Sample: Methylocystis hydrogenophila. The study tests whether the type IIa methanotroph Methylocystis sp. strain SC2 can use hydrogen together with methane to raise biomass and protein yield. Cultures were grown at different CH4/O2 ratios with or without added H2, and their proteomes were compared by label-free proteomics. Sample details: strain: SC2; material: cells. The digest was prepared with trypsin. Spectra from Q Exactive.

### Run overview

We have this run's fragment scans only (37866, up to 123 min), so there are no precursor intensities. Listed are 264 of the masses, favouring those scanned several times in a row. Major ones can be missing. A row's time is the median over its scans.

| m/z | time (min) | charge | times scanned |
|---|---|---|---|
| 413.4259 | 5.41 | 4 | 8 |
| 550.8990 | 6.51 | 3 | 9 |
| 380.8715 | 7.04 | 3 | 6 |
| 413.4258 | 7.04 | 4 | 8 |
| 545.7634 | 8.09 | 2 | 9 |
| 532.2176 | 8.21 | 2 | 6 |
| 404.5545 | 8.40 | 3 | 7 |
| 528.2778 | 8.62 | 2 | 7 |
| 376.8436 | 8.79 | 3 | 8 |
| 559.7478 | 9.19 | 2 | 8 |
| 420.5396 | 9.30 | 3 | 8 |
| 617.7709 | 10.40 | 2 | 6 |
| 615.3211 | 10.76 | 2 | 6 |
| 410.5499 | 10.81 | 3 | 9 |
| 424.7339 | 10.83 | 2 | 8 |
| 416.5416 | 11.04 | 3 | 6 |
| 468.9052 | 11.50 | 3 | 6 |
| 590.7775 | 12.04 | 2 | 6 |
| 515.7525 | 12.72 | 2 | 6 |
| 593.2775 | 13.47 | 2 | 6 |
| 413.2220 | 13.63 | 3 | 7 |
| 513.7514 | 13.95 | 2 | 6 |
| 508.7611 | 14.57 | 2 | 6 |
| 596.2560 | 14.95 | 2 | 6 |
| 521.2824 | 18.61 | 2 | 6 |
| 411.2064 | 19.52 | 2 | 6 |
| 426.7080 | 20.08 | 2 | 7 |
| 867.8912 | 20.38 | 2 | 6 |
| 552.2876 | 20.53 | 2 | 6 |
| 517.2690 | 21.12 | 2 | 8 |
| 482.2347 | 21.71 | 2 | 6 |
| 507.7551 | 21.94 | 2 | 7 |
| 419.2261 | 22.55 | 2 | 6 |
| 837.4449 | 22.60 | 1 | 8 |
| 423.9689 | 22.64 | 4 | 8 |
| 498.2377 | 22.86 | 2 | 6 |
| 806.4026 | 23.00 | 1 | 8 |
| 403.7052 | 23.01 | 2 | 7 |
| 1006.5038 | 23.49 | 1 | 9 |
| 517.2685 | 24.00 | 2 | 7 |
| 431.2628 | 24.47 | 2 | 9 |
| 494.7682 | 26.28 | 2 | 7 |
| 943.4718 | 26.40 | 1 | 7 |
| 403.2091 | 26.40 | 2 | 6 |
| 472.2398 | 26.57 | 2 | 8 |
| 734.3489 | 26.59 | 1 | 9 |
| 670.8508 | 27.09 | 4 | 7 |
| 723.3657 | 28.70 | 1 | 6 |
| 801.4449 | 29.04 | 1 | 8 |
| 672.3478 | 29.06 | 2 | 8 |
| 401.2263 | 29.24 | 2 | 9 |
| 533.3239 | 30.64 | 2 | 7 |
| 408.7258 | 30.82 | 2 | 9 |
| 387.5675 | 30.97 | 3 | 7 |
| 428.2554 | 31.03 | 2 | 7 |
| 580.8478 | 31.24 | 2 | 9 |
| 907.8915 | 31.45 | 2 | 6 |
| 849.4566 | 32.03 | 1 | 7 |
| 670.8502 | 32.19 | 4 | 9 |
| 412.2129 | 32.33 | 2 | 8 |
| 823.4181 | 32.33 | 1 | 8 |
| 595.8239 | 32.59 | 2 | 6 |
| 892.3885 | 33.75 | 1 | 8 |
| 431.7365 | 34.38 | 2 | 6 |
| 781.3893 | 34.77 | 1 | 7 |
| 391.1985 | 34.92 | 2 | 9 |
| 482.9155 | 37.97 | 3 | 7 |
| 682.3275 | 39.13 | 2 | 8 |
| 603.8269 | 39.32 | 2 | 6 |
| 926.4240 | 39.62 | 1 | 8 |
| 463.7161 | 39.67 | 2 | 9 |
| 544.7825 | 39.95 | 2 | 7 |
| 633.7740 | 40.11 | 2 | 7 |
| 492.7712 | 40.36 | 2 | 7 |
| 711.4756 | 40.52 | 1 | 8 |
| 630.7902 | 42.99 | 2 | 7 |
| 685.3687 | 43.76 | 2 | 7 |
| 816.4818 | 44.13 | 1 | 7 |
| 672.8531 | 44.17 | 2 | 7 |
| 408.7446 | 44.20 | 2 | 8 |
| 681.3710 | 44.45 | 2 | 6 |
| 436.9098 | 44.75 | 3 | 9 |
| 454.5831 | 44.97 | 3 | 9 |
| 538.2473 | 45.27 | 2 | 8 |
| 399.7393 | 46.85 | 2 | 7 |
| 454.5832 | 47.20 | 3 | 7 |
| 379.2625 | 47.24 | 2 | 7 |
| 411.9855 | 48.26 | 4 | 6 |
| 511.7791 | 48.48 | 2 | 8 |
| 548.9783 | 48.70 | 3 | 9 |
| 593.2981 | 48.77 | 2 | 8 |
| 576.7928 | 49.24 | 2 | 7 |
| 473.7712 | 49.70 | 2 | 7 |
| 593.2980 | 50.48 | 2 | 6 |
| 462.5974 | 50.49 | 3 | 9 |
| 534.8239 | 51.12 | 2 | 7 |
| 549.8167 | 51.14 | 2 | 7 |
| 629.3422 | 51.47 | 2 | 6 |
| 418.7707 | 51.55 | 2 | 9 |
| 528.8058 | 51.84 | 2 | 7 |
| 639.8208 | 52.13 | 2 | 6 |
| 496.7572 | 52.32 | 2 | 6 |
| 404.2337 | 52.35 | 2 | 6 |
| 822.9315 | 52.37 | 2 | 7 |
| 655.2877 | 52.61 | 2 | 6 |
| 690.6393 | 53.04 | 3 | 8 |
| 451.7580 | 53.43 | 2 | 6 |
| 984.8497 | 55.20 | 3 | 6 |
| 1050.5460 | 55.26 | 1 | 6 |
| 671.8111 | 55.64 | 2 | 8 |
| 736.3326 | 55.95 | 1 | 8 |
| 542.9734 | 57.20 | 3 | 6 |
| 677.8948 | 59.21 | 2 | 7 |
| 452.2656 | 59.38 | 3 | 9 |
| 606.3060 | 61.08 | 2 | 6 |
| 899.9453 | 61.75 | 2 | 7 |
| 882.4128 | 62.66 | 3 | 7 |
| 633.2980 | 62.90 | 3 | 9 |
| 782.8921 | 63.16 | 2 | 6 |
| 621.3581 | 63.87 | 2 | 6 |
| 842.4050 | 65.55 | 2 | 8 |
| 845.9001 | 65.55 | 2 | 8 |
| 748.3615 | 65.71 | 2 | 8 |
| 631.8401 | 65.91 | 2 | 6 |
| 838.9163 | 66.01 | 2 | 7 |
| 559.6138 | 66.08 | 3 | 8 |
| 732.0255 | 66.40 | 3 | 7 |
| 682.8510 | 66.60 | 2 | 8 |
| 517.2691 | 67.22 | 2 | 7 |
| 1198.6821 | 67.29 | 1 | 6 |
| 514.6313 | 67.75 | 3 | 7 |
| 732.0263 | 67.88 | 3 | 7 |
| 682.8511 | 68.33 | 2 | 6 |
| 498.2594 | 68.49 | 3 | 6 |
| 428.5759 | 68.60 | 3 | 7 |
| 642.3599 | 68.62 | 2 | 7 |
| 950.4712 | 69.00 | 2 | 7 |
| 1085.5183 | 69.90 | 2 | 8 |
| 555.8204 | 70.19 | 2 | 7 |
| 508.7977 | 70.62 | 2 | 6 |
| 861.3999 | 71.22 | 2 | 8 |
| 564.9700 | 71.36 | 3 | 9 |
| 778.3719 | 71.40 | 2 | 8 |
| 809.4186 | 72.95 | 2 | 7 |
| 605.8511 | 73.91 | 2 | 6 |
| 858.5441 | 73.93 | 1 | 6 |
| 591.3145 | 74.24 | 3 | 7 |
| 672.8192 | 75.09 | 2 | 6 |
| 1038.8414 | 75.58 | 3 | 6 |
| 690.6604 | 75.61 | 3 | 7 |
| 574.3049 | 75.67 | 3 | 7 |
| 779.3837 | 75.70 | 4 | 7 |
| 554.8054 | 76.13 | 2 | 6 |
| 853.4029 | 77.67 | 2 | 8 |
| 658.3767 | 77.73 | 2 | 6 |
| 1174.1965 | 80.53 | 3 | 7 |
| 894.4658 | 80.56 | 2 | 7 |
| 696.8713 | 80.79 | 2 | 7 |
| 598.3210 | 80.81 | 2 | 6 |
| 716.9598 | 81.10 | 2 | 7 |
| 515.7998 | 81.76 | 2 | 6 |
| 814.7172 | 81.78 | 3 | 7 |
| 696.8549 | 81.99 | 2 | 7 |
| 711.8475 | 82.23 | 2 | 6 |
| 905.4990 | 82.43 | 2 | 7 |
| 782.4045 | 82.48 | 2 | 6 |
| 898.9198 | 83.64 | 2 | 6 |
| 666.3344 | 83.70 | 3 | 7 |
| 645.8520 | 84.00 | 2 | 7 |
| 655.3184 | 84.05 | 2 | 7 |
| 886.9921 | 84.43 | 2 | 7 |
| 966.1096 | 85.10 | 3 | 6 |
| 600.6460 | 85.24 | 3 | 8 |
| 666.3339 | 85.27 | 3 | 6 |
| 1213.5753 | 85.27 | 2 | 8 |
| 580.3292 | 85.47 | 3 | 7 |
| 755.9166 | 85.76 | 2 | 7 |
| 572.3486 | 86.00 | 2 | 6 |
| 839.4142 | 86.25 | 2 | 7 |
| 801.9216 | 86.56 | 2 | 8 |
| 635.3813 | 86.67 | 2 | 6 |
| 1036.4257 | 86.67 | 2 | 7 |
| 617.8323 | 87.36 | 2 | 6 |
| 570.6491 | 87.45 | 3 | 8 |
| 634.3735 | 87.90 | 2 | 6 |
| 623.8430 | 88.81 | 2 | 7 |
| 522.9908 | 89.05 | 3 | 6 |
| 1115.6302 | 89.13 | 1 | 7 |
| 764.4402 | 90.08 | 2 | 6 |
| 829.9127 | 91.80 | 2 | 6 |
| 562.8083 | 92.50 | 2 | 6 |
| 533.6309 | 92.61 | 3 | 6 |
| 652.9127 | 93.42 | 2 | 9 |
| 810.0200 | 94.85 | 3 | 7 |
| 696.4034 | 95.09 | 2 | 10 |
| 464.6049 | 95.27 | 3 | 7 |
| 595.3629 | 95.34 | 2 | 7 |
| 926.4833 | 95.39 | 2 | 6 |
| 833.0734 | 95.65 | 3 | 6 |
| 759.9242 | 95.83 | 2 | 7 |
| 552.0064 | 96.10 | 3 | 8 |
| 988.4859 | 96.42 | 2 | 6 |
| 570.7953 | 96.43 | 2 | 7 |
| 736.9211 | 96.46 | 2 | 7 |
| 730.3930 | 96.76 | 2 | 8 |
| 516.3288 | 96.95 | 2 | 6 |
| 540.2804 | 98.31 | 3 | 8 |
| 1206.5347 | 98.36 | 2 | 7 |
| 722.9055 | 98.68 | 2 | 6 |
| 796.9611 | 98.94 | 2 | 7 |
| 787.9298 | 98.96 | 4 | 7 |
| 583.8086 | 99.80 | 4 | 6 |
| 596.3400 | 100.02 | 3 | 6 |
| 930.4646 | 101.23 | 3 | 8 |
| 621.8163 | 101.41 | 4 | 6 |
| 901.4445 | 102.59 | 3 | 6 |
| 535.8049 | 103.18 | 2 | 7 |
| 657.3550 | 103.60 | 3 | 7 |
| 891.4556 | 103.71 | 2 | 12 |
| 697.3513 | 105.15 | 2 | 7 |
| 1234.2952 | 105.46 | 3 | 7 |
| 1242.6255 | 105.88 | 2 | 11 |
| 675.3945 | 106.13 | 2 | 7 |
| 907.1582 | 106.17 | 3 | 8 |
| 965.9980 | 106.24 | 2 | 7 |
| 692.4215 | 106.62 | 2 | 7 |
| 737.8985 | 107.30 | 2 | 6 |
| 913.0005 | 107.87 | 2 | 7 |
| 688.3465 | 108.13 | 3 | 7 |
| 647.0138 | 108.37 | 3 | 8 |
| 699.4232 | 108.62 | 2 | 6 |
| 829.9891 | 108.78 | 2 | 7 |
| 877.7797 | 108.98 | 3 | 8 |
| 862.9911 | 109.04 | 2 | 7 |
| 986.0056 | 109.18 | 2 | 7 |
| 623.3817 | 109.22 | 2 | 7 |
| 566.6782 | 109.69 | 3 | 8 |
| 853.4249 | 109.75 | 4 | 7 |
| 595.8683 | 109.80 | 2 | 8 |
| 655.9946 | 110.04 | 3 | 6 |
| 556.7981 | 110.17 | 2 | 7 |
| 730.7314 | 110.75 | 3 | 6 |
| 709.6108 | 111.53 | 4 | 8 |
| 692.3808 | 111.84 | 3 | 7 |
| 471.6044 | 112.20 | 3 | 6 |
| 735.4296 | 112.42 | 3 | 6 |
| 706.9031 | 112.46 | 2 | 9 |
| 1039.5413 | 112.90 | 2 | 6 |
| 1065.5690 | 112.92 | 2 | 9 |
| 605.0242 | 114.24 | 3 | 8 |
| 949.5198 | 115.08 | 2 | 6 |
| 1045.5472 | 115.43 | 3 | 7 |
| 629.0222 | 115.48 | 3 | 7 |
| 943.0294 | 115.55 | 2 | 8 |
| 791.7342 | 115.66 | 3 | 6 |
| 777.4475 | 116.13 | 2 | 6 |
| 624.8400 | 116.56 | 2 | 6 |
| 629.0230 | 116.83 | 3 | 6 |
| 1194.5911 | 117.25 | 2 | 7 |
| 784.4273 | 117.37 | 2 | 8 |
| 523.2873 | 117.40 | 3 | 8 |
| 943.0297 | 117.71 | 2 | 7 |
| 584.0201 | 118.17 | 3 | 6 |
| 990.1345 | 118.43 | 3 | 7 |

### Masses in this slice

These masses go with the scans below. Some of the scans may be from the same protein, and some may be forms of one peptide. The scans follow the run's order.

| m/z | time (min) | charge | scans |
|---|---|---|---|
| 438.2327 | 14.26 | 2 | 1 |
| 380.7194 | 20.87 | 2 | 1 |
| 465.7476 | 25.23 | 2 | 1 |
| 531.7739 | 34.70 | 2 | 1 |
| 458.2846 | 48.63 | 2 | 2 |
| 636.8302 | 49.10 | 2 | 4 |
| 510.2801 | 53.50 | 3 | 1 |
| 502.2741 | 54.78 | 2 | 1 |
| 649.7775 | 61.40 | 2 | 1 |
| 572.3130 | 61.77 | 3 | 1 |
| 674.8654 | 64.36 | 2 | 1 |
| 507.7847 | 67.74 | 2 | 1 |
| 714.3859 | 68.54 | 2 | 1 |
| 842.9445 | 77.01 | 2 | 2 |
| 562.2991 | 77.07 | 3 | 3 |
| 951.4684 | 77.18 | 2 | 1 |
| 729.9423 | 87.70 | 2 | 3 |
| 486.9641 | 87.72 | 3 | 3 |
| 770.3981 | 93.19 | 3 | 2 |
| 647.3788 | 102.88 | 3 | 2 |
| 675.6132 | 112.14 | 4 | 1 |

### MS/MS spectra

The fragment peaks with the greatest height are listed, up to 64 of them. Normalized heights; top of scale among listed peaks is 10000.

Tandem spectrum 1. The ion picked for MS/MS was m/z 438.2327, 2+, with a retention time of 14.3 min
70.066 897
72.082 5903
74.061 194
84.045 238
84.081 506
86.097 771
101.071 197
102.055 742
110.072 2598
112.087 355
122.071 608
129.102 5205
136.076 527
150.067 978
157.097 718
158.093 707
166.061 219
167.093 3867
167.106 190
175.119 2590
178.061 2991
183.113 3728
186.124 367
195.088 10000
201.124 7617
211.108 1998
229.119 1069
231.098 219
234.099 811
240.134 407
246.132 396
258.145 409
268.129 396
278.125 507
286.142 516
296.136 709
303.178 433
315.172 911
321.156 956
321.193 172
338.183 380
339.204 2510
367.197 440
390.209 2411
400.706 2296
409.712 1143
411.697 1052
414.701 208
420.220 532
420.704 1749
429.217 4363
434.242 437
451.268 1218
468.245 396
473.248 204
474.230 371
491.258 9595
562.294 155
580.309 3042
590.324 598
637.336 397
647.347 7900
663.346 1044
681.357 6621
Peaks accounted for: V immonium (72.082); T immonium (74.061); E-H2O immonium (84.045); Q immonium (101.071); a1 (102.055); R-NH3 immonium (112.087); internal VG-CO (129.102); internal VG (157.097); y1-NH3 (158.093); y1 (175.119); a2 (201.124); b2-H2O (211.108); b2 (229.119); y4^2 (246.132); a3 (258.145); b3-H2O (268.129); b3 (286.142); y2 (303.178); y6-H2O^2 (315.172); b4-H2O (367.197); y3 (390.209); b5-H2O (468.245); y4-H2O (473.248); y4-NH3 (474.230); y4 (491.258); y5 (590.324); y6 (647.347)
ID: EVGVTSQR
Match probability: 99%
From: Uncharacterized protein (EHO51_10700, A0A3G8M6E9, Methylocystis rosea)

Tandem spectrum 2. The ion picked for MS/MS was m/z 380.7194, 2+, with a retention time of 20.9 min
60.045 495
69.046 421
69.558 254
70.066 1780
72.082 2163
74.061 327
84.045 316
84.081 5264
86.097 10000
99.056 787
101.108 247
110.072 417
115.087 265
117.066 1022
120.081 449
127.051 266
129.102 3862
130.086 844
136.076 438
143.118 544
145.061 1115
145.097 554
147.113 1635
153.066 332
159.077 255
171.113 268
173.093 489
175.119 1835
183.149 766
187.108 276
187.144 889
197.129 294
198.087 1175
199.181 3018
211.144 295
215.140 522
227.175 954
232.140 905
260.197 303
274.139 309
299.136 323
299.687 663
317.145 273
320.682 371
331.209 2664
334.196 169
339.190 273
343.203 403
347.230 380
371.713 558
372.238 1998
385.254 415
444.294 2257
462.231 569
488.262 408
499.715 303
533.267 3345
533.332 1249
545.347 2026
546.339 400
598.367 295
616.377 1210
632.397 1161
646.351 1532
Peaks accounted for: S immonium (60.045); V immonium (72.082); T immonium (74.061); L/I immonium (86.097); a2 (117.066); b2-H2O (127.051); b2 (145.061); internal AT-CO (145.097); internal SA (159.077); internal AT (173.093); y1 (175.119); internal TL-CO (187.144); internal TL-H2O (197.129); b3-H2O (198.087); internal TL (215.140); y2 (232.140); b4-H2O (299.136); y6-H2O^2 (299.687); b4 (317.145); y3 (331.209); y7-H2O^2 (343.203); precursor-H2O^2 (371.713); y4 (444.294); y6-H2O (598.367); y6 (616.377)
ID: GSATLVGR
Match probability: 99%
From: Argininosuccinate synthase (argG, A0ABX6EJS6, Methylocystis rosea)

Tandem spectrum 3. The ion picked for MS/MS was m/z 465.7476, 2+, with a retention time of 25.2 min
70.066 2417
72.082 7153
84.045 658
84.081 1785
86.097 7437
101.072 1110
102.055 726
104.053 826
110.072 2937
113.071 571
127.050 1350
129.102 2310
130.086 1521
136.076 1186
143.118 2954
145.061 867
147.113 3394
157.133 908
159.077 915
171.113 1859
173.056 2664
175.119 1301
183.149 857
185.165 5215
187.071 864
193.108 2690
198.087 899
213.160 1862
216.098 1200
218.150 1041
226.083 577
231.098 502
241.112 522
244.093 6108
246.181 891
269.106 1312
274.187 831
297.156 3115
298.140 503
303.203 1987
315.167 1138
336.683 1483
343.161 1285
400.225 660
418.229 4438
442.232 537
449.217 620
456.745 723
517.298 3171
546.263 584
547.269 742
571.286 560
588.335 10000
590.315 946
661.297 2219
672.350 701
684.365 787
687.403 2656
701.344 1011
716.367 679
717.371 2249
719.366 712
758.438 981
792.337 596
Peaks accounted for: V immonium (72.082); K-NH3 immonium (84.081); y1-H2O (129.102); y1-NH3 (130.086); internal AV-CO (143.118); a2 (145.061); y1 (147.113); internal DA-CO (159.077); internal AV (171.113); b2 (173.056); internal DA (187.071); a3 (216.098); b3-H2O (226.083); b3 (244.093); y2 (246.181); y3 (303.203); a4 (315.167); b4 (343.161); y4 (418.229); precursor-H2O^2 (456.745); y5 (517.298); y6 (588.335); y7 (687.403); y8 (758.438)
ID: GDAVAVDGVK
Match probability: 99%
From: a variant or close relative of Argininosuccinate synthase (argG, A0ABX6EJS6, Methylocystis rosea)

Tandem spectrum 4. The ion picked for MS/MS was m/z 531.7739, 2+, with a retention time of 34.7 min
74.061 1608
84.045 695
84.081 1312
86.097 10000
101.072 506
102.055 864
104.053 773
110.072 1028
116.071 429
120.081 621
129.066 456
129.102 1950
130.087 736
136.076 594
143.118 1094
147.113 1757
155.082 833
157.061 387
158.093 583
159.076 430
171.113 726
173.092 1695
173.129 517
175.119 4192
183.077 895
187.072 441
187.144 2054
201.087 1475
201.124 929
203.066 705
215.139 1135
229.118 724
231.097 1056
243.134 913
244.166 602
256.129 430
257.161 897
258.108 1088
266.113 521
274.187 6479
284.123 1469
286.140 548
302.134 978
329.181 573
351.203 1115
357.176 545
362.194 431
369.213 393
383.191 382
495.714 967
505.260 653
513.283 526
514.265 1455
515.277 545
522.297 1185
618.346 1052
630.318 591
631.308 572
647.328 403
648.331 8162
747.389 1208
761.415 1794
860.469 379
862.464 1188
Peaks accounted for: T immonium (74.061); E-H2O immonium (84.045); L/I immonium (86.097); a1 (102.055); y1-NH3 (158.093); internal GT (159.076); a2 (173.092); internal SL-CO (173.129); y1 (175.119); b2-H2O (183.077); internal TL-CO (187.144); b2 (201.087); internal SL (201.124); internal TL (215.139); internal LD (229.118); b3-H2O (284.123); internal LDG (286.140); b3 (302.134); y6-H2O (630.318); y6-NH3 (631.308); y6 (648.331); y7 (761.415); y8 (862.464)
ID: EATLDGTSLR
Match probability: 90%
From: a variant or close relative of Pentapeptide repeat-containing protein (EHO51_06240, A0A3G8M314, Methylocystis rosea)

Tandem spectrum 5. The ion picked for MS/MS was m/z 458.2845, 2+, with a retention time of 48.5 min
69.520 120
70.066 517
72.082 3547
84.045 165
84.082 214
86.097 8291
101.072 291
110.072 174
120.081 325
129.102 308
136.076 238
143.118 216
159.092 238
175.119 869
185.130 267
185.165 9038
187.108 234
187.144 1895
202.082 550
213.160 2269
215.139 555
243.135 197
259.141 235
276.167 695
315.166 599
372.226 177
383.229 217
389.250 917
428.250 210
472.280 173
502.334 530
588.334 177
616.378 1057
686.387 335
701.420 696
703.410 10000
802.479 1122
Peaks accounted for: V immonium (72.082); L/I immonium (86.097); y1 (175.119); a2 (185.165); internal VS (187.108); internal IT-CO (187.144); internal SN (202.082); b2 (213.160); internal IT (215.139); y2-NH3 (259.141); y2 (276.167); internal SNL (315.166); y3-NH3 (372.226); y3 (389.250); internal SNLI (428.250); y4 (502.334); y5 (616.378); y6-NH3 (686.387); y6 (703.410); y7 (802.479)
ID: LVSNLITR
Match probability: 99%
From: Ribose-phosphate pyrophosphokinase (prs, A0A3G8MB77, Methylocystis rosea)

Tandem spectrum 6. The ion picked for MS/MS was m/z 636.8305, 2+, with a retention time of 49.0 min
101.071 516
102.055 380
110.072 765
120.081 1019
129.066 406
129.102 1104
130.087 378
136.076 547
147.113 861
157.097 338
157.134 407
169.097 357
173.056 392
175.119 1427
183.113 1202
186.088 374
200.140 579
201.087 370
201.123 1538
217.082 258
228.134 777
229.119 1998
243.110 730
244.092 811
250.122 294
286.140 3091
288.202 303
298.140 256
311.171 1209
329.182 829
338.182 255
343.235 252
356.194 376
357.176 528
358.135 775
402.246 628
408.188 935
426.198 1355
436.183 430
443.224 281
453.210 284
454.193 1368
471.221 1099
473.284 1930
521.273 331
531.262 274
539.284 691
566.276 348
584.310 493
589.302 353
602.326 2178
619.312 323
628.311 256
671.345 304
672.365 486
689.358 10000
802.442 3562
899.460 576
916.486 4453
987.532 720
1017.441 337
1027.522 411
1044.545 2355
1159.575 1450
Peaks accounted for: internal GA-CO (101.071); E immonium (102.055); internal GA (129.066); internal DG (173.056); y1 (175.119); internal AN (186.088); internal NL-CO (200.140); internal EA (201.087); a2 (201.123); internal SE (217.082); internal NL (228.134); b2 (229.119); internal GAN (243.110); internal DGA (244.092); b3 (286.140); y2 (288.202); a4 (329.182); internal GANL (356.194); b4 (357.176); internal DGAN (358.135); y3 (402.246); a5 (443.224); b5-H2O (453.210); b5-NH3 (454.193); b5 (471.221); y4 (473.284); b6 (584.310); y5 (602.326); y6 (689.358); y7 (802.442); y8-NH3 (899.460); y8 (916.486); y10-NH3 (1027.522); y10 (1044.545); y11 (1159.575)
ID: LDGANLSEANLR
Match probability: 99%
From: Pentapeptide repeat-containing protein (EHO51_06240, A0A3G8M314, Methylocystis rosea)

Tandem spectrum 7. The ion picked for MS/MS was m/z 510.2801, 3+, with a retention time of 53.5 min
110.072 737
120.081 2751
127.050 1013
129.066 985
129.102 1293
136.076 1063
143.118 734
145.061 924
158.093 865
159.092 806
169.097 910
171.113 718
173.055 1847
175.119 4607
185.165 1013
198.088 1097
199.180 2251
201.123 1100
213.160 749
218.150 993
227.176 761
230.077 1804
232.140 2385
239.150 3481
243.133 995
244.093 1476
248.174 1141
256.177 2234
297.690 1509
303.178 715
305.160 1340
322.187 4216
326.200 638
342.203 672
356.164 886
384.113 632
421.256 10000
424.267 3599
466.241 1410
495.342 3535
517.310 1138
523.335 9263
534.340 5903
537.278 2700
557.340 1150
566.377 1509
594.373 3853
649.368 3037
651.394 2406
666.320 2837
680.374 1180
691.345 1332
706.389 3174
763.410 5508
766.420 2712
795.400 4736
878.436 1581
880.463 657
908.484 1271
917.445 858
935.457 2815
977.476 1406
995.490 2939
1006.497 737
Peaks accounted for: b2-NH3^2 (120.081); internal AG (129.066); internal AV-CO (143.118); internal GD-CO (145.061); y1-NH3 (158.093); internal PA (169.097); internal AV (171.113); internal GD (173.055); y1 (175.119); internal IV-CO (185.165); internal IV (213.160); internal GDG (230.077); b2-NH3 (239.150); internal AGD (244.093); b2 (256.177); b6^2 (297.690); y2-NH3 (305.160); y2 (322.187); b7^2 (326.200); y3 (421.256); b4 (424.267); a5 (495.342); y4-NH3 (517.310); b5 (523.335); y4 (534.340); a6 (566.377); b6 (594.373); y5 (649.368); b7 (651.394); y6 (706.389); y7 (763.410); b8 (766.420); y8 (878.436); b10 (880.463); y9-H2O (917.445); y9 (935.457); b11-H2O (977.476); b11 (995.490); y10 (1006.497)
ID: VRPAVAGDGGDIVFR
Match probability: 99%
From: NifU family protein (EHO51_04705, A0A3G8M295, Methylocystis rosea)

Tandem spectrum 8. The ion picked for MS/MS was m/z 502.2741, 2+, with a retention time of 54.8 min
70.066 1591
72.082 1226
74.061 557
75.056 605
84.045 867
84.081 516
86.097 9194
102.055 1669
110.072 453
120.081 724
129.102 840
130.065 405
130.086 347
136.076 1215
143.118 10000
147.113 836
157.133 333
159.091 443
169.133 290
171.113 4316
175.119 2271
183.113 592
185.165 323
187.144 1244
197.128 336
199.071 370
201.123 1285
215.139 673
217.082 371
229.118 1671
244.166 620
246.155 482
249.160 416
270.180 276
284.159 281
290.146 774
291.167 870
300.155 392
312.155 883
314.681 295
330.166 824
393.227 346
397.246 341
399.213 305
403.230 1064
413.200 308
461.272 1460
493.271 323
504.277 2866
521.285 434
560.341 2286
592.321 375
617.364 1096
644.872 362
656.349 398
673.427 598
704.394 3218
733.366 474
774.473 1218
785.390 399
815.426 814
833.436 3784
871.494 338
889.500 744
Peaks accounted for: T immonium (74.061); E-H2O immonium (84.045); L/I immonium (86.097); E immonium (102.055); a2 (143.118); b2 (171.113); y1 (175.119); internal SL-H2O (183.113); internal LT-CO (187.144); internal LT-H2O (197.128); internal ES-H2O (199.071); internal SL (201.123); internal LT (215.139); internal ES (217.082); internal LD (229.118); y2 (290.146); b3 (300.155); internal IES-H2O (312.155); internal IES (330.166); y3 (403.230); precursor-H2O^2 (493.271); y4 (504.277); y5 (617.364); y6 (704.394); y7-H2O (815.426); y7 (833.436)
ID: GIESLTLDR
Match probability: 99%
From: Argininosuccinate synthase (argG, A0ABX6EJS6, Methylocystis rosea)

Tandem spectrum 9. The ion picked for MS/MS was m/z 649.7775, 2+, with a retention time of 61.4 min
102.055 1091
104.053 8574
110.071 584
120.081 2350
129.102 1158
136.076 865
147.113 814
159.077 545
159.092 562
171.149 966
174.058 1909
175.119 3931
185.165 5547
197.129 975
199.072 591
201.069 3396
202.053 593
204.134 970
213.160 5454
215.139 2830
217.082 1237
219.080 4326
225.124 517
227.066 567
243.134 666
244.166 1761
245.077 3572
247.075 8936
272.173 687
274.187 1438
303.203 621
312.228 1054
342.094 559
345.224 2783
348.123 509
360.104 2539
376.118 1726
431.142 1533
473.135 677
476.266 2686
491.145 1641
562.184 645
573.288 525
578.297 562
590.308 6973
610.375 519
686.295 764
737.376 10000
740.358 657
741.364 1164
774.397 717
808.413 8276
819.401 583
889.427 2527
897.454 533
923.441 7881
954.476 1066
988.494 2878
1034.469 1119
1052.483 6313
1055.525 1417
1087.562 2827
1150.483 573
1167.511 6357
Peaks accounted for: E immonium (102.055); M immonium (104.053); F immonium (120.081); y1 (175.119); internal DE-CO (217.082); a2 (219.080); internal DE-H2O (227.066); internal DE (245.077); b2 (247.075); y2 (274.187); internal DED-H2O (342.094); y3 (345.224); a3 (348.123); internal DED (360.104); b3 (376.118); internal DEDA (431.142); b4-H2O (473.135); y4 (476.266); b4 (491.145); b5 (562.184); y5 (590.308); y6 (737.376); y7 (808.413); y8 (923.441); y9-H2O (1034.469); y9 (1052.483); y10-NH3 (1150.483); y10 (1167.511)
ID: MDEDAFNMAVR
Match probability: 99%
From: Uncharacterized protein (EHO51_10700, A0A3G8M6E9, Methylocystis rosea)

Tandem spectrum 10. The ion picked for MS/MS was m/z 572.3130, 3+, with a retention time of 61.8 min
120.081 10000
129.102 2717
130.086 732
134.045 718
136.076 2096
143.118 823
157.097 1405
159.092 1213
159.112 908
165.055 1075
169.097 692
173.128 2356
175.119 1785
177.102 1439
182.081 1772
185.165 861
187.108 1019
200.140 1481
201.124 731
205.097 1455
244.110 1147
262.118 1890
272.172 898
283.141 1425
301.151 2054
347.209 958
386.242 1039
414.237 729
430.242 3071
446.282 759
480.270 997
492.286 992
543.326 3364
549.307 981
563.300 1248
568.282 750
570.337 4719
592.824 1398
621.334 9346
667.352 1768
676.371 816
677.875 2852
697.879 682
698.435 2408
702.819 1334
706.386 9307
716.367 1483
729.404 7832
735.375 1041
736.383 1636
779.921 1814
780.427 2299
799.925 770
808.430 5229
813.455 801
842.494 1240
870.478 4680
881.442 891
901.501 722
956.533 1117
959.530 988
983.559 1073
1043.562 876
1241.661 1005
Peaks accounted for: F immonium (120.081); a2 (129.102); b2 (157.097); internal PA (169.097); y1 (175.119); internal GF-CO (177.102); internal GF (205.097); internal GFG (262.118); internal PAN (283.141); internal GDK (301.151); internal LGDK (414.237); y9^2 (492.286); y10^2 (549.307); y5 (570.337); y11^2 (592.824); y12^2 (621.334); y13^2 (677.875); y14-NH3^2 (697.879); y6 (698.435); y14^2 (706.386); y15^2 (779.921); y15^2 M+1 (780.427); y16-NH3^2 (799.925); y16^2 (808.430); y7 (813.455); y8 (870.478); y9 (983.559); y12 (1241.661)
ID: VGFGLGSNLGDKPANIR
Match probability: 99%
From: 2-amino-4-hydroxy-6-hydroxymethyldihydropteridine pyrophosphokinase (folK, A0A3G8M1R6, Methylocystis rosea)

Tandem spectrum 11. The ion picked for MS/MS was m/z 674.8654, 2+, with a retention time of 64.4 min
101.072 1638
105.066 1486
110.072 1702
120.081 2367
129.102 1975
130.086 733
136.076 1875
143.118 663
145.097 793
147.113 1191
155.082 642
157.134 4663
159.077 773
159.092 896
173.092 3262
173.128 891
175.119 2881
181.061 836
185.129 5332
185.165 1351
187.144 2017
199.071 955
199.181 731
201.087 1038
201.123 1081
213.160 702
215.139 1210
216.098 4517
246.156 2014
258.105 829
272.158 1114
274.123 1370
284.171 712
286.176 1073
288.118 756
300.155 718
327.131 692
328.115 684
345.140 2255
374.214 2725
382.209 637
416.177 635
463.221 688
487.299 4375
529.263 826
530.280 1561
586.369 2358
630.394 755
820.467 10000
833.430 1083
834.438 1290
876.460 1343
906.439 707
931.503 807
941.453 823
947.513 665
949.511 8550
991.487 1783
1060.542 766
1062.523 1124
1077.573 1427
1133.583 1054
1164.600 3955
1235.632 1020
Peaks accounted for: Q immonium (101.072); F immonium (120.081); a2 (157.134); internal AS (159.077); y1 (175.119); b2 (185.129); internal VL-CO (185.165); internal VL (213.160); internal SQ (216.098); y2 (246.156); b3 (272.158); internal SQE-H2O (327.131); internal SQE (345.140); y3 (374.214); b4-H2O (382.209); internal ASQE (416.177); internal EFSV (463.221); y4 (487.299); b5 (529.263); y9-H2O^2 (530.280); y5 (586.369); y7 (820.467); y8-H2O (931.503); y8 (949.511); y9-NH3 (1060.542); y9 (1077.573); y10 (1164.600); y11 (1235.632)
ID: LASQEFSVLQAR
Match probability: 99%
From: RND transporter (LMG27198_13500, A0A9W6GSY3, Methylocystis echinoides)

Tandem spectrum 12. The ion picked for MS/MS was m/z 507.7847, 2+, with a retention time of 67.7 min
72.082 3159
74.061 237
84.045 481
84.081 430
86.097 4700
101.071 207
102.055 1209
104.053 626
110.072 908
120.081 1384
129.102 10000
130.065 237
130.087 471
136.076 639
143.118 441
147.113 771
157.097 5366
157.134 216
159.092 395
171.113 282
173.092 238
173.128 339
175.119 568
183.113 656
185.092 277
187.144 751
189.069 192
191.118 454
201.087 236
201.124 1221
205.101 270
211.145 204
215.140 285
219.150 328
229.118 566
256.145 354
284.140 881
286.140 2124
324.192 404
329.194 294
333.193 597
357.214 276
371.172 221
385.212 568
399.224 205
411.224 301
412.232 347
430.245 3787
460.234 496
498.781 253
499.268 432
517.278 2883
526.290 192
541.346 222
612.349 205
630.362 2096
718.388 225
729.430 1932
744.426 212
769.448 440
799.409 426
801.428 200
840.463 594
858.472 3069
Peaks accounted for: V immonium (72.082); E-H2O immonium (84.045); K-NH3 immonium (84.081); L/I immonium (86.097); E immonium (102.055); a2 (129.102); y1-NH3 (130.087); y1 (147.113); b2 (157.097); W immonium (159.092); internal LS-CO (173.128); internal LS-H2O (183.113); internal SP (185.092); internal LS (201.124); internal VE (229.118); internal PW-CO (256.145); internal PW (284.140); b3 (286.140); y2 (333.193); a4 (357.214); internal SPW (371.172); b4 (385.212); y3-H2O (412.232); y3 (430.245); precursor-H2O^2 (498.781); precursor-NH3^2 (499.268); y4 (517.278); y5-H2O (612.349); y5 (630.362); y6 (729.430); y7-H2O (840.463); y7 (858.472)
ID: GVEVLSPWK
Match probability: 99%
From: Cytochrome c oxidase subunit 3 (LMG27198_34390, A0A9W6LTE6, Methylocystis echinoides)

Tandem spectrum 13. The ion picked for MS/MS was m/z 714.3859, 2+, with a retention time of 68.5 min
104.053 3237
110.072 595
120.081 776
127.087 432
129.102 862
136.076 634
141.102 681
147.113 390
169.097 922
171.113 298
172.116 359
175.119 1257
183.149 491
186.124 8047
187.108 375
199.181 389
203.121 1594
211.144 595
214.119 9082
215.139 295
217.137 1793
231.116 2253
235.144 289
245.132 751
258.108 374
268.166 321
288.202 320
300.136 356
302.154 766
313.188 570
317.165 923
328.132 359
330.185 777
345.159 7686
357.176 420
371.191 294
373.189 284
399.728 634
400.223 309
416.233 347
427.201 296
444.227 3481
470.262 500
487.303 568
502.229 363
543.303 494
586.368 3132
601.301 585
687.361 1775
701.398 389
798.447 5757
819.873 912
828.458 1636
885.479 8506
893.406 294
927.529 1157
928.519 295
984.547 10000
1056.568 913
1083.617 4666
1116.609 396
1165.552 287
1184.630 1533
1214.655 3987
Peaks accounted for: M immonium (104.053); internal VS-H2O (169.097); y1 (175.119); a2 (186.124); internal VS (187.108); internal VM-CO (203.121); b2 (214.119); internal VM (231.116); internal VGGV (313.188); a3 (317.165); b3-NH3 (328.132); internal VMV (330.185); b3 (345.159); y8^2 (399.728); a4 (416.233); b4-NH3 (427.201); b4 (444.227); y5 (487.303); y6 (586.368); y7 (701.398); y8 (798.447); y9 (885.479); y10 (984.547); y11 (1083.617); y12 (1214.655)
ID: NVMVVSPDVGGVVR
Match probability: 99%
From: Ribose-phosphate pyrophosphokinase (prs, A0A3G8MB77, Methylocystis rosea)

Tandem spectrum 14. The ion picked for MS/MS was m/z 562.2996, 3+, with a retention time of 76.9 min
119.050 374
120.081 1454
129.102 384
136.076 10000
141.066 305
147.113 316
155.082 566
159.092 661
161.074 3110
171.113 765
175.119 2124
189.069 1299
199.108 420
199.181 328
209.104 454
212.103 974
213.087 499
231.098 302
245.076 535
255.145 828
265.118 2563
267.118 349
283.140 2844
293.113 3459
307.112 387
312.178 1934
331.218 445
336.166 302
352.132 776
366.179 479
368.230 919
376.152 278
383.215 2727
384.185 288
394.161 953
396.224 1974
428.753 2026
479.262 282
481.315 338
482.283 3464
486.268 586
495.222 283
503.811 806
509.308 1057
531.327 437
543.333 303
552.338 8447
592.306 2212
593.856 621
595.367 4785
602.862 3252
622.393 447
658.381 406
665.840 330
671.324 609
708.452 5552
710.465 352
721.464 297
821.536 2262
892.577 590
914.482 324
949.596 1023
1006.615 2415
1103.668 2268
Peaks accounted for: Y immonium (136.076); internal PG (155.082); a2 (161.074); internal VA (171.113); y1 (175.119); b2 (189.069); internal TP (199.108); internal AH (209.104); internal PGG (212.103); internal ET-H2O (213.087); internal ET (231.098); internal YE-CO (265.118); internal PGGA (283.140); internal YE (293.113); y2 (312.178); b3 (352.132); internal YET-H2O (376.152); y3 (383.215); internal YET (394.161); internal PGGAI (396.224); y4 (482.283); y10^2 (503.811); internal PGGAIL (509.308); y11^2 (552.338); y12-H2O^2 (593.856); y5 (595.367); y12^2 (602.862); y13-H2O^2 (658.381); y6 (708.452); y7 (821.536); y8 (892.577); y9 (949.596); y10 (1006.615); y11 (1103.668)
ID: GMYETPGGAILLVAHR
Match probability: 99%
From: Argininosuccinate synthase (argG, A0ABX6EJS6, Methylocystis rosea)

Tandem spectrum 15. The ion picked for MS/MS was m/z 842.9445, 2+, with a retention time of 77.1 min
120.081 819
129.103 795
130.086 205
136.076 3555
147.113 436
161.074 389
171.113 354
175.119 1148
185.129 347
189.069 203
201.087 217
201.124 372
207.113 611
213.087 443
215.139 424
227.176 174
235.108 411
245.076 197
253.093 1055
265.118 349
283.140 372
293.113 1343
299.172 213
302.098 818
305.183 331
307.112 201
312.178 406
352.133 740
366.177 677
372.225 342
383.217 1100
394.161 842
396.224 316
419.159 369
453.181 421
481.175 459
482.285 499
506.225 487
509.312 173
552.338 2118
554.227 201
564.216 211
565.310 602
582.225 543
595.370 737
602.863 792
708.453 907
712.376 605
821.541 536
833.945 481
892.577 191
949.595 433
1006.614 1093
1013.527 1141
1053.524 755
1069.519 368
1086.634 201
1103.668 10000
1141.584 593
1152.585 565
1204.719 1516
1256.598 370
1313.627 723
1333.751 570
Same neutral mass as scan 14, at another charge and at about the same time. Shared peaks include that scan's y6, y7, y8, y9, y10, y11, y11^2 and y12^2.
Peaks accounted for: Y immonium (136.076); a2 (161.074); internal VA (171.113); y1 (175.119); internal AI (185.129); b2 (189.069); internal IL (227.176); internal YE-CO (265.118); internal PGGA (283.140); internal YE (293.113); internal GGAI (299.172); y2 (312.178); b3 (352.133); y3 (383.217); internal YET (394.161); internal PGGAI (396.224); a4 (453.181); b4 (481.175); y4 (482.285); internal PGGAIL (509.312); y11^2 (552.338); a5 (554.227); b5-H2O (564.216); b5 (582.225); y5 (595.370); y12^2 (602.863); y6 (708.453); y7 (821.541); precursor-H2O^2 (833.945); y8 (892.577); y9 (949.595); y10 (1006.614); y11-NH3 (1086.634); y11 (1103.668); y12 (1204.719); y13 (1333.751)
ID: GMYETPGGAILLVAHR
Match probability: 99%
From: Argininosuccinate synthase (argG, A0ABX6EJS6, Methylocystis rosea)

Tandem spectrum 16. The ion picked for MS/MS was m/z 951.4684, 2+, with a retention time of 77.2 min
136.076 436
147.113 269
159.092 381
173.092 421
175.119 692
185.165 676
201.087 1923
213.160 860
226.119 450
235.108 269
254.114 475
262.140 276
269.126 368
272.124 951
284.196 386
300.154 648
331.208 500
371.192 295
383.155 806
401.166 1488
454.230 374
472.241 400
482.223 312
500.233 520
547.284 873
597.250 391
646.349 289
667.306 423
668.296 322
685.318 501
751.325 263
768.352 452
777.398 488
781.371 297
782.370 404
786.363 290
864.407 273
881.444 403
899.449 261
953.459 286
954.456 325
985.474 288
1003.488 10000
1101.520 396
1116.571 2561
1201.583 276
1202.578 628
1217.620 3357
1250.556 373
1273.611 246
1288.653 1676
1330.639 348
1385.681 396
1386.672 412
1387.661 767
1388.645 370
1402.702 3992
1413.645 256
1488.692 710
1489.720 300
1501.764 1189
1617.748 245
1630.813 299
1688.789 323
Peaks accounted for: a2 (173.092); y1 (175.119); b2 (201.087); b3-H2O (254.114); b3 (272.124); internal AEV (300.154); y3 (331.208); internal AAEV (371.192); b4-H2O (383.155); b4 (401.166); a5 (472.241); b5-H2O (482.223); b5 (500.233); y5 (547.284); b6-NH3 (597.250); y6 (646.349); b7-H2O (667.306); b7-NH3 (668.296); b7 (685.318); b8-H2O (768.352); y7 (777.398); b8 (786.363); b9-H2O (881.444); b9 (899.449); y9-H2O (985.474); y9 (1003.488); y10 (1116.571); y11 (1217.620); y12 (1288.653); y13-NH3 (1385.681); y13-NH3 M+1 (1386.672); y13 (1402.702); y14 (1501.764); y15 (1630.813)
ID: EAAEVNATLPEMVSEGVR
Match probability: 99%
From: Uncharacterized protein (F7D13_08035, A0ABX6EMN2, Methylocystis rosea)

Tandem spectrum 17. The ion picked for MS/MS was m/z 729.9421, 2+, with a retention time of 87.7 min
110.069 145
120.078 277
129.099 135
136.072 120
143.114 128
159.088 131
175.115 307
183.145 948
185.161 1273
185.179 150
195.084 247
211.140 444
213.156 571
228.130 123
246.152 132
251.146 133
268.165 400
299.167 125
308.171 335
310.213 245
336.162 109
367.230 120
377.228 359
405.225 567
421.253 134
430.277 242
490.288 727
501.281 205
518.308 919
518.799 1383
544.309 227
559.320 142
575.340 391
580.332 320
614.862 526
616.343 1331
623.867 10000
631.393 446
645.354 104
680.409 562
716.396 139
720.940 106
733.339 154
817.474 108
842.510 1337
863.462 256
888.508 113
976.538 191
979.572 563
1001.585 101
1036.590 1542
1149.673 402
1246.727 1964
Peaks accounted for: internal PIG (268.165); internal IGH (308.171); b3 (310.213); internal PIGH (405.225); internal IGHL (421.253); y4 (430.277); y9^2 (490.288); internal PIGHL (518.308); y10^2 (518.799); y5 (559.320); y11^2 (575.340); y12-H2O^2 (614.862); y6 (616.343); y12^2 (623.867); internal PIGHLI (631.393); y13^2 (680.409); precursor-H2O^2 (720.940); y8 (842.510); y9 (979.572); y10 (1036.590); y11 (1149.673); y12 (1246.727)
ID: VIPIGHLIGEAIAR
Match probability: 99%
From: Ribose-phosphate pyrophosphokinase (prs, A0A3G8MB77, Methylocystis rosea)

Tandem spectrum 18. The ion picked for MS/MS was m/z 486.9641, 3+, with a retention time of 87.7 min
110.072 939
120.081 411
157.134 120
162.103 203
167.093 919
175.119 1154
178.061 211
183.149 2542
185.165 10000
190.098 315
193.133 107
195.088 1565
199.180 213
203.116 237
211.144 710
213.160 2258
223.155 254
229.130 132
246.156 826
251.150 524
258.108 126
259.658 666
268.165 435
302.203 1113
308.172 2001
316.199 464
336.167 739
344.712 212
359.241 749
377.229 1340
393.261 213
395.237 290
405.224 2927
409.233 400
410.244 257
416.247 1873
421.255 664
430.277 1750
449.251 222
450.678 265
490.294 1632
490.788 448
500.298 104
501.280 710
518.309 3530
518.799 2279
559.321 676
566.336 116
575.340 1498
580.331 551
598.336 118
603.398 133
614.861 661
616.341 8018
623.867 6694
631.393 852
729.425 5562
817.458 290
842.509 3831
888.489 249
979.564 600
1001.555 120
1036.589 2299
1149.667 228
Same neutral mass as scan 17, at another charge and at about the same time. The peaks in common include that scan's y6, y8, y9, y10, y10^2, y11, y11^2 and y12^2.
Peaks accounted for: H immonium (110.072); internal GH-CO (167.093); y1 (175.119); internal IP-CO (183.149); a2 (185.165); internal GH (195.088); internal IP (211.144); b2 (213.160); internal HL-CO (223.155); y2-NH3 (229.130); y2 (246.156); internal HL (251.150); internal GEA (258.108); internal PIG (268.165); internal IGH (308.172); y3 (359.241); internal PIGH (405.224); y12^3 (416.247); internal IGHL (421.255); y4 (430.277); internal PIGHL (518.309); y10^2 (518.799); y5 (559.321); y11-H2O^2 (566.336); y11^2 (575.340); y6-H2O (598.336); y12-H2O^2 (614.861); y6 (616.341); y12^2 (623.867); internal PIGHLI (631.393); y7 (729.425); y8 (842.509); y9 (979.564); y10 (1036.589); y11 (1149.667)
ID: VIPIGHLIGEAIAR
Match probability: 99%
From: Ribose-phosphate pyrophosphokinase (prs, A0A3G8MB77, Methylocystis rosea)

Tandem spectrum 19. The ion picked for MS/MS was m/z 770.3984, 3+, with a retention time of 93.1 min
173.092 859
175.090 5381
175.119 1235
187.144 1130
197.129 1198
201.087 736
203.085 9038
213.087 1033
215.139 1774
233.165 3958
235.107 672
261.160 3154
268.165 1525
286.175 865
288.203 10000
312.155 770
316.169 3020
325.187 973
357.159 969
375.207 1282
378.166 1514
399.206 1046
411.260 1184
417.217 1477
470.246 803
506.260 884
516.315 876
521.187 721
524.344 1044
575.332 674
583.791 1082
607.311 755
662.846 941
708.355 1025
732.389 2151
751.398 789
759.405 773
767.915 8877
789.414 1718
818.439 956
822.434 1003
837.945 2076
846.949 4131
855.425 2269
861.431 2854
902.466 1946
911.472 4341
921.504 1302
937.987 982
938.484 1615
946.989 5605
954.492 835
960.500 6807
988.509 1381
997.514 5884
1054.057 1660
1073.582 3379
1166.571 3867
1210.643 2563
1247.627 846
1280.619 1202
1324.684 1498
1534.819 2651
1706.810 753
Peaks accounted for: internal TA (173.092); a2 (175.090); y1 (175.119); internal LT-CO (187.144); internal LT-H2O (197.129); internal AE (201.087); b2 (203.085); internal LT (215.139); internal ALT-H2O (268.165); internal ALT (286.175); b3 (316.169); internal PLN (325.187); b4-H2O (399.206); b4 (417.217); b5-H2O (470.246); internal PLNHI (575.332); y11^2 (662.846); y6 (732.389); y13-NH3^2 (759.405); y13^2 (767.915); y14^2 (818.439); y15-H2O^2 (837.945); y15^2 (846.949); y7 (861.431); y16-H2O^2 (902.466); y16^2 (911.472); y17-H2O^2 (937.987); y17-NH3^2 (938.484); y17^2 (946.989); y8 (960.500); y18-H2O^2 (988.509); y18^2 (997.514); y19^2 (1054.057); y9 (1073.582); y10 (1210.643); y11 (1324.684); y13 (1534.819)
ID: MALTAEGTPLNHIVETEIDVR
Match probability: 99%
From: Uncharacterized protein (EHO51_10700, A0A3G8M6E9, Methylocystis rosea)

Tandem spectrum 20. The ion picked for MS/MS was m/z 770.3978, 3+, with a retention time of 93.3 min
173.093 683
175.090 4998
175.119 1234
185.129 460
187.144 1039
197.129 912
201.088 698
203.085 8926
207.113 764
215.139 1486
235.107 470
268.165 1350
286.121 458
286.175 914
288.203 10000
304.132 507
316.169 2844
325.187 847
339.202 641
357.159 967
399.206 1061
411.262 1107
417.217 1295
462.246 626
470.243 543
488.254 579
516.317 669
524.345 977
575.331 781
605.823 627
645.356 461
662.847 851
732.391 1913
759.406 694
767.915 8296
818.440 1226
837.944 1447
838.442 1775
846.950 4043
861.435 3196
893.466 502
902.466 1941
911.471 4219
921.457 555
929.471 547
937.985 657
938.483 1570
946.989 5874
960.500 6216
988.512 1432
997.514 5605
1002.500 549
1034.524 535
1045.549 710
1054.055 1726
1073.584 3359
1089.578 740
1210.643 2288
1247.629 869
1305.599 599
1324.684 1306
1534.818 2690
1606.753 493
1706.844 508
Same precursor as scan 19 and at about the same time. Recurring here: that scan's y13, y13^2, y14^2, y15^2, y16^2, y17^2, y18^2 and y19^2.
Peaks accounted for: internal TA (173.093); a2 (175.090); y1 (175.119); internal AL (185.129); internal LT-CO (187.144); internal LT-H2O (197.129); internal AE (201.088); b2 (203.085); internal LT (215.139); internal ALT-H2O (268.165); internal ALT (286.175); b3 (316.169); internal PLN (325.187); b4-H2O (399.206); b4 (417.217); internal PLNH (462.246); b5-H2O (470.243); b5 (488.254); internal PLNHI (575.331); y10^2 (605.823); y11^2 (662.847); y6 (732.391); y13-NH3^2 (759.406); y13^2 (767.915); y14^2 (818.440); y15-H2O^2 (837.944); y15-NH3^2 (838.442); y15^2 (846.950); y7 (861.435); y16-H2O^2 (902.466); y16^2 (911.471); y17-H2O^2 (937.985); y17-NH3^2 (938.483); y17^2 (946.989); y8 (960.500); y18-H2O^2 (988.512); y18^2 (997.514); y19-NH3^2 (1045.549); y19^2 (1054.055); y9 (1073.584); y20^2 (1089.578); y10 (1210.643); y11 (1324.684); y13 (1534.818)
ID: MALTAEGTPLNHIVETEIDVR
Match probability: 99%
From: Uncharacterized protein (EHO51_10700, A0A3G8M6E9, Methylocystis rosea)

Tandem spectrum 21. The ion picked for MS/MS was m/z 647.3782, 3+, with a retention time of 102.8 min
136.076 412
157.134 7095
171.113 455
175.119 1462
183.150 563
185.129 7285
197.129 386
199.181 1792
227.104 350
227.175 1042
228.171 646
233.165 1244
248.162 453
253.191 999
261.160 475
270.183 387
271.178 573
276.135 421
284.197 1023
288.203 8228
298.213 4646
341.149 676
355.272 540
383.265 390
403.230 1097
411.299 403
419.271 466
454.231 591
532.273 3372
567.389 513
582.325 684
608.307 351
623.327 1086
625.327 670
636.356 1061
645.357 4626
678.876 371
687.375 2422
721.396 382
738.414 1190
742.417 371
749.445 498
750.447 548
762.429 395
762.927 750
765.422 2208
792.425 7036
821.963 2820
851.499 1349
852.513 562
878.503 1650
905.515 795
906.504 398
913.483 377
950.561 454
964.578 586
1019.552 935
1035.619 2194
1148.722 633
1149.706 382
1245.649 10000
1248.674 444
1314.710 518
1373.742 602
Peaks accounted for: a2 (157.134); internal LG (171.113); y1 (175.119); b2 (185.129); internal LL-CO (199.181); internal PE (227.104); internal LL (227.175); internal VK (228.171); internal IF-CO (233.165); internal IF (261.160); internal LGV (270.183); y2-NH3 (271.178); internal LLG (284.197); y2 (288.203); b3 (298.213); internal PEN (341.149); internal LLGV (383.265); y3 (403.230); b4 (411.299); internal PENI (454.231); y4 (532.273); b6 (567.389); y10^2 (623.327); y5 (645.357); y11^2 (687.375); y13^2 (765.422); y6 (792.425); y14^2 (821.963); y15^2 (878.503); y7 (905.515); y8 (1019.552); b10 (1035.619); y10 (1245.649); y11 (1373.742)
ID: ALLLGVKPENIFIEDLR
Match probability: 99%
From: Argininosuccinate synthase (argG, A0ABX6EJS6, Methylocystis rosea)

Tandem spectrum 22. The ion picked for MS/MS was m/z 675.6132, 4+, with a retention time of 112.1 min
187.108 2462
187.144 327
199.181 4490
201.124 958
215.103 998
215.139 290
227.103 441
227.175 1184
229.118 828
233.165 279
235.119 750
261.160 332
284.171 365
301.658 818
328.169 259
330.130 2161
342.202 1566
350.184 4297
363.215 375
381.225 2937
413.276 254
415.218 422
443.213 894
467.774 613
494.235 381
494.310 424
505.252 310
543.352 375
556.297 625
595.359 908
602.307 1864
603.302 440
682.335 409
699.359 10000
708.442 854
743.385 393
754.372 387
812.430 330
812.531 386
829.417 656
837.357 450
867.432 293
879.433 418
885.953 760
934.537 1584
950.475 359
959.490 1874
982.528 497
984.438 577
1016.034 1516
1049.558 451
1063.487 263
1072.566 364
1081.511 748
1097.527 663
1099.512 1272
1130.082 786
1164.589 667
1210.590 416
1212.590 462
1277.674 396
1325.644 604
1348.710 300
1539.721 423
Peaks accounted for: a2 (199.181); b2 (227.175); y2 (284.171); internal DVD (330.130); b3 (342.202); y3-H2O (363.215); y3 (381.225); internal IDVD (443.213); y8^2 (467.774); y4 (494.310); b5 (556.297); y5 (595.359); y6 (708.442); y13^2 (743.385); y15^2 (829.417); y16^2 (885.953); y8 (934.537); y17-H2O^2 (950.475); y17^2 (959.490); y18^2 (1016.034); y9 (1049.558); y19^2 (1072.566); y20^2 (1130.082); y10 (1164.589); y11 (1277.674); y12 (1348.710)
ID: LIDVDILFLGDHAIDDPELTLPHK
Match probability: 99%
From: 2-amino-4-hydroxy-6-hydroxymethyldihydropteridine pyrophosphokinase (folK, A0A3G8M1R6, Methylocystis rosea)

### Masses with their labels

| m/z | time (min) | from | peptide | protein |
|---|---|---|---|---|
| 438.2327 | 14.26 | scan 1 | EVGVTSQR | Uncharacterized protein (A0A3G8M6E9) |
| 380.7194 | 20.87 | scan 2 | GSATLVGR | argG |
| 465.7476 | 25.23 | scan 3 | GDAVAVDGVK | a variant or close relative of argG |
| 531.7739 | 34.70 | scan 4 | EATLDGTSLR | a variant or close relative of Pentapeptide repeat-containing protein (A0A3G8M314) |
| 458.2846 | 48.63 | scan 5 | LVSNLITR | prs |
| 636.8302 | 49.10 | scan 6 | LDGANLSEANLR | Pentapeptide repeat-containing protein (A0A3G8M314) |
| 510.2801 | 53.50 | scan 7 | VRPAVAGDGGDIVFR | NifU family protein (A0A3G8M295) |
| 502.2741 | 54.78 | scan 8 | GIESLTLDR | argG |
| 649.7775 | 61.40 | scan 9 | MDEDAFNMAVR | Uncharacterized protein (A0A3G8M6E9) |
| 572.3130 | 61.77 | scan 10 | VGFGLGSNLGDKPANIR | folK |
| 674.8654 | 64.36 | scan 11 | LASQEFSVLQAR | RND transporter (A0A9W6GSY3) |
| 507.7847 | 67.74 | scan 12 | GVEVLSPWK | Cytochrome c oxidase subunit 3 (A0A9W6LTE6) |
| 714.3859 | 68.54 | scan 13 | NVMVVSPDVGGVVR | prs |
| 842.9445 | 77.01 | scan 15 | GMYETPGGAILLVAHR | argG |
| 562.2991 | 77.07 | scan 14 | GMYETPGGAILLVAHR | argG |
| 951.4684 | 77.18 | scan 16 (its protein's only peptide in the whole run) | EAAEVNATLPEMVSEGVR | Uncharacterized protein (A0ABX6EMN2) (rests on one peptide) |
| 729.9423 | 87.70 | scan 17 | VIPIGHLIGEAIAR | prs |
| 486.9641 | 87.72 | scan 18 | VIPIGHLIGEAIAR | prs |
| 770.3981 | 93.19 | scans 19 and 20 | MALTAEGTPLNHIVETEIDVR | Uncharacterized protein (A0A3G8M6E9) |
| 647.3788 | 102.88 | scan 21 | ALLLGVKPENIFIEDLR | argG |
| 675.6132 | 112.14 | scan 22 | LIDVDILFLGDHAIDDPELTLPHK | folK |

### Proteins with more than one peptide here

- Scans 1, 9, 19 and 20: 3 peptides of Uncharacterized protein (EHO51_10700, A0A3G8M6E9, Methylocystis rosea). These scans cover residues 1-11, 16-23 and 43-63 of its 63 residues.
- Scans 2, 3, 8, 14, 15 and 21: 5 peptides of Argininosuccinate synthase (argG, A0ABX6EJS6, Methylocystis rosea) or of its close relatives.
- Scans 4 and 6: 2 peptides of Pentapeptide repeat-containing protein (EHO51_06240, A0A3G8M314, Methylocystis rosea) or of its close relatives.
- Scans 5, 13, 17 and 18: 3 peptides of Ribose-phosphate pyrophosphokinase (prs, A0A3G8MB77, Methylocystis rosea). These scans cover residues 108-115, 160-173 and 285-298 of its 310 residues.
- Scans 10 and 22: 2 peptides of 2-amino-4-hydroxy-6-hydroxymethyldihydropteridine pyrophosphokinase (folK, A0A3G8M1R6, Methylocystis rosea). These scans cover residues 3-19 and 92-115 of its 159 residues.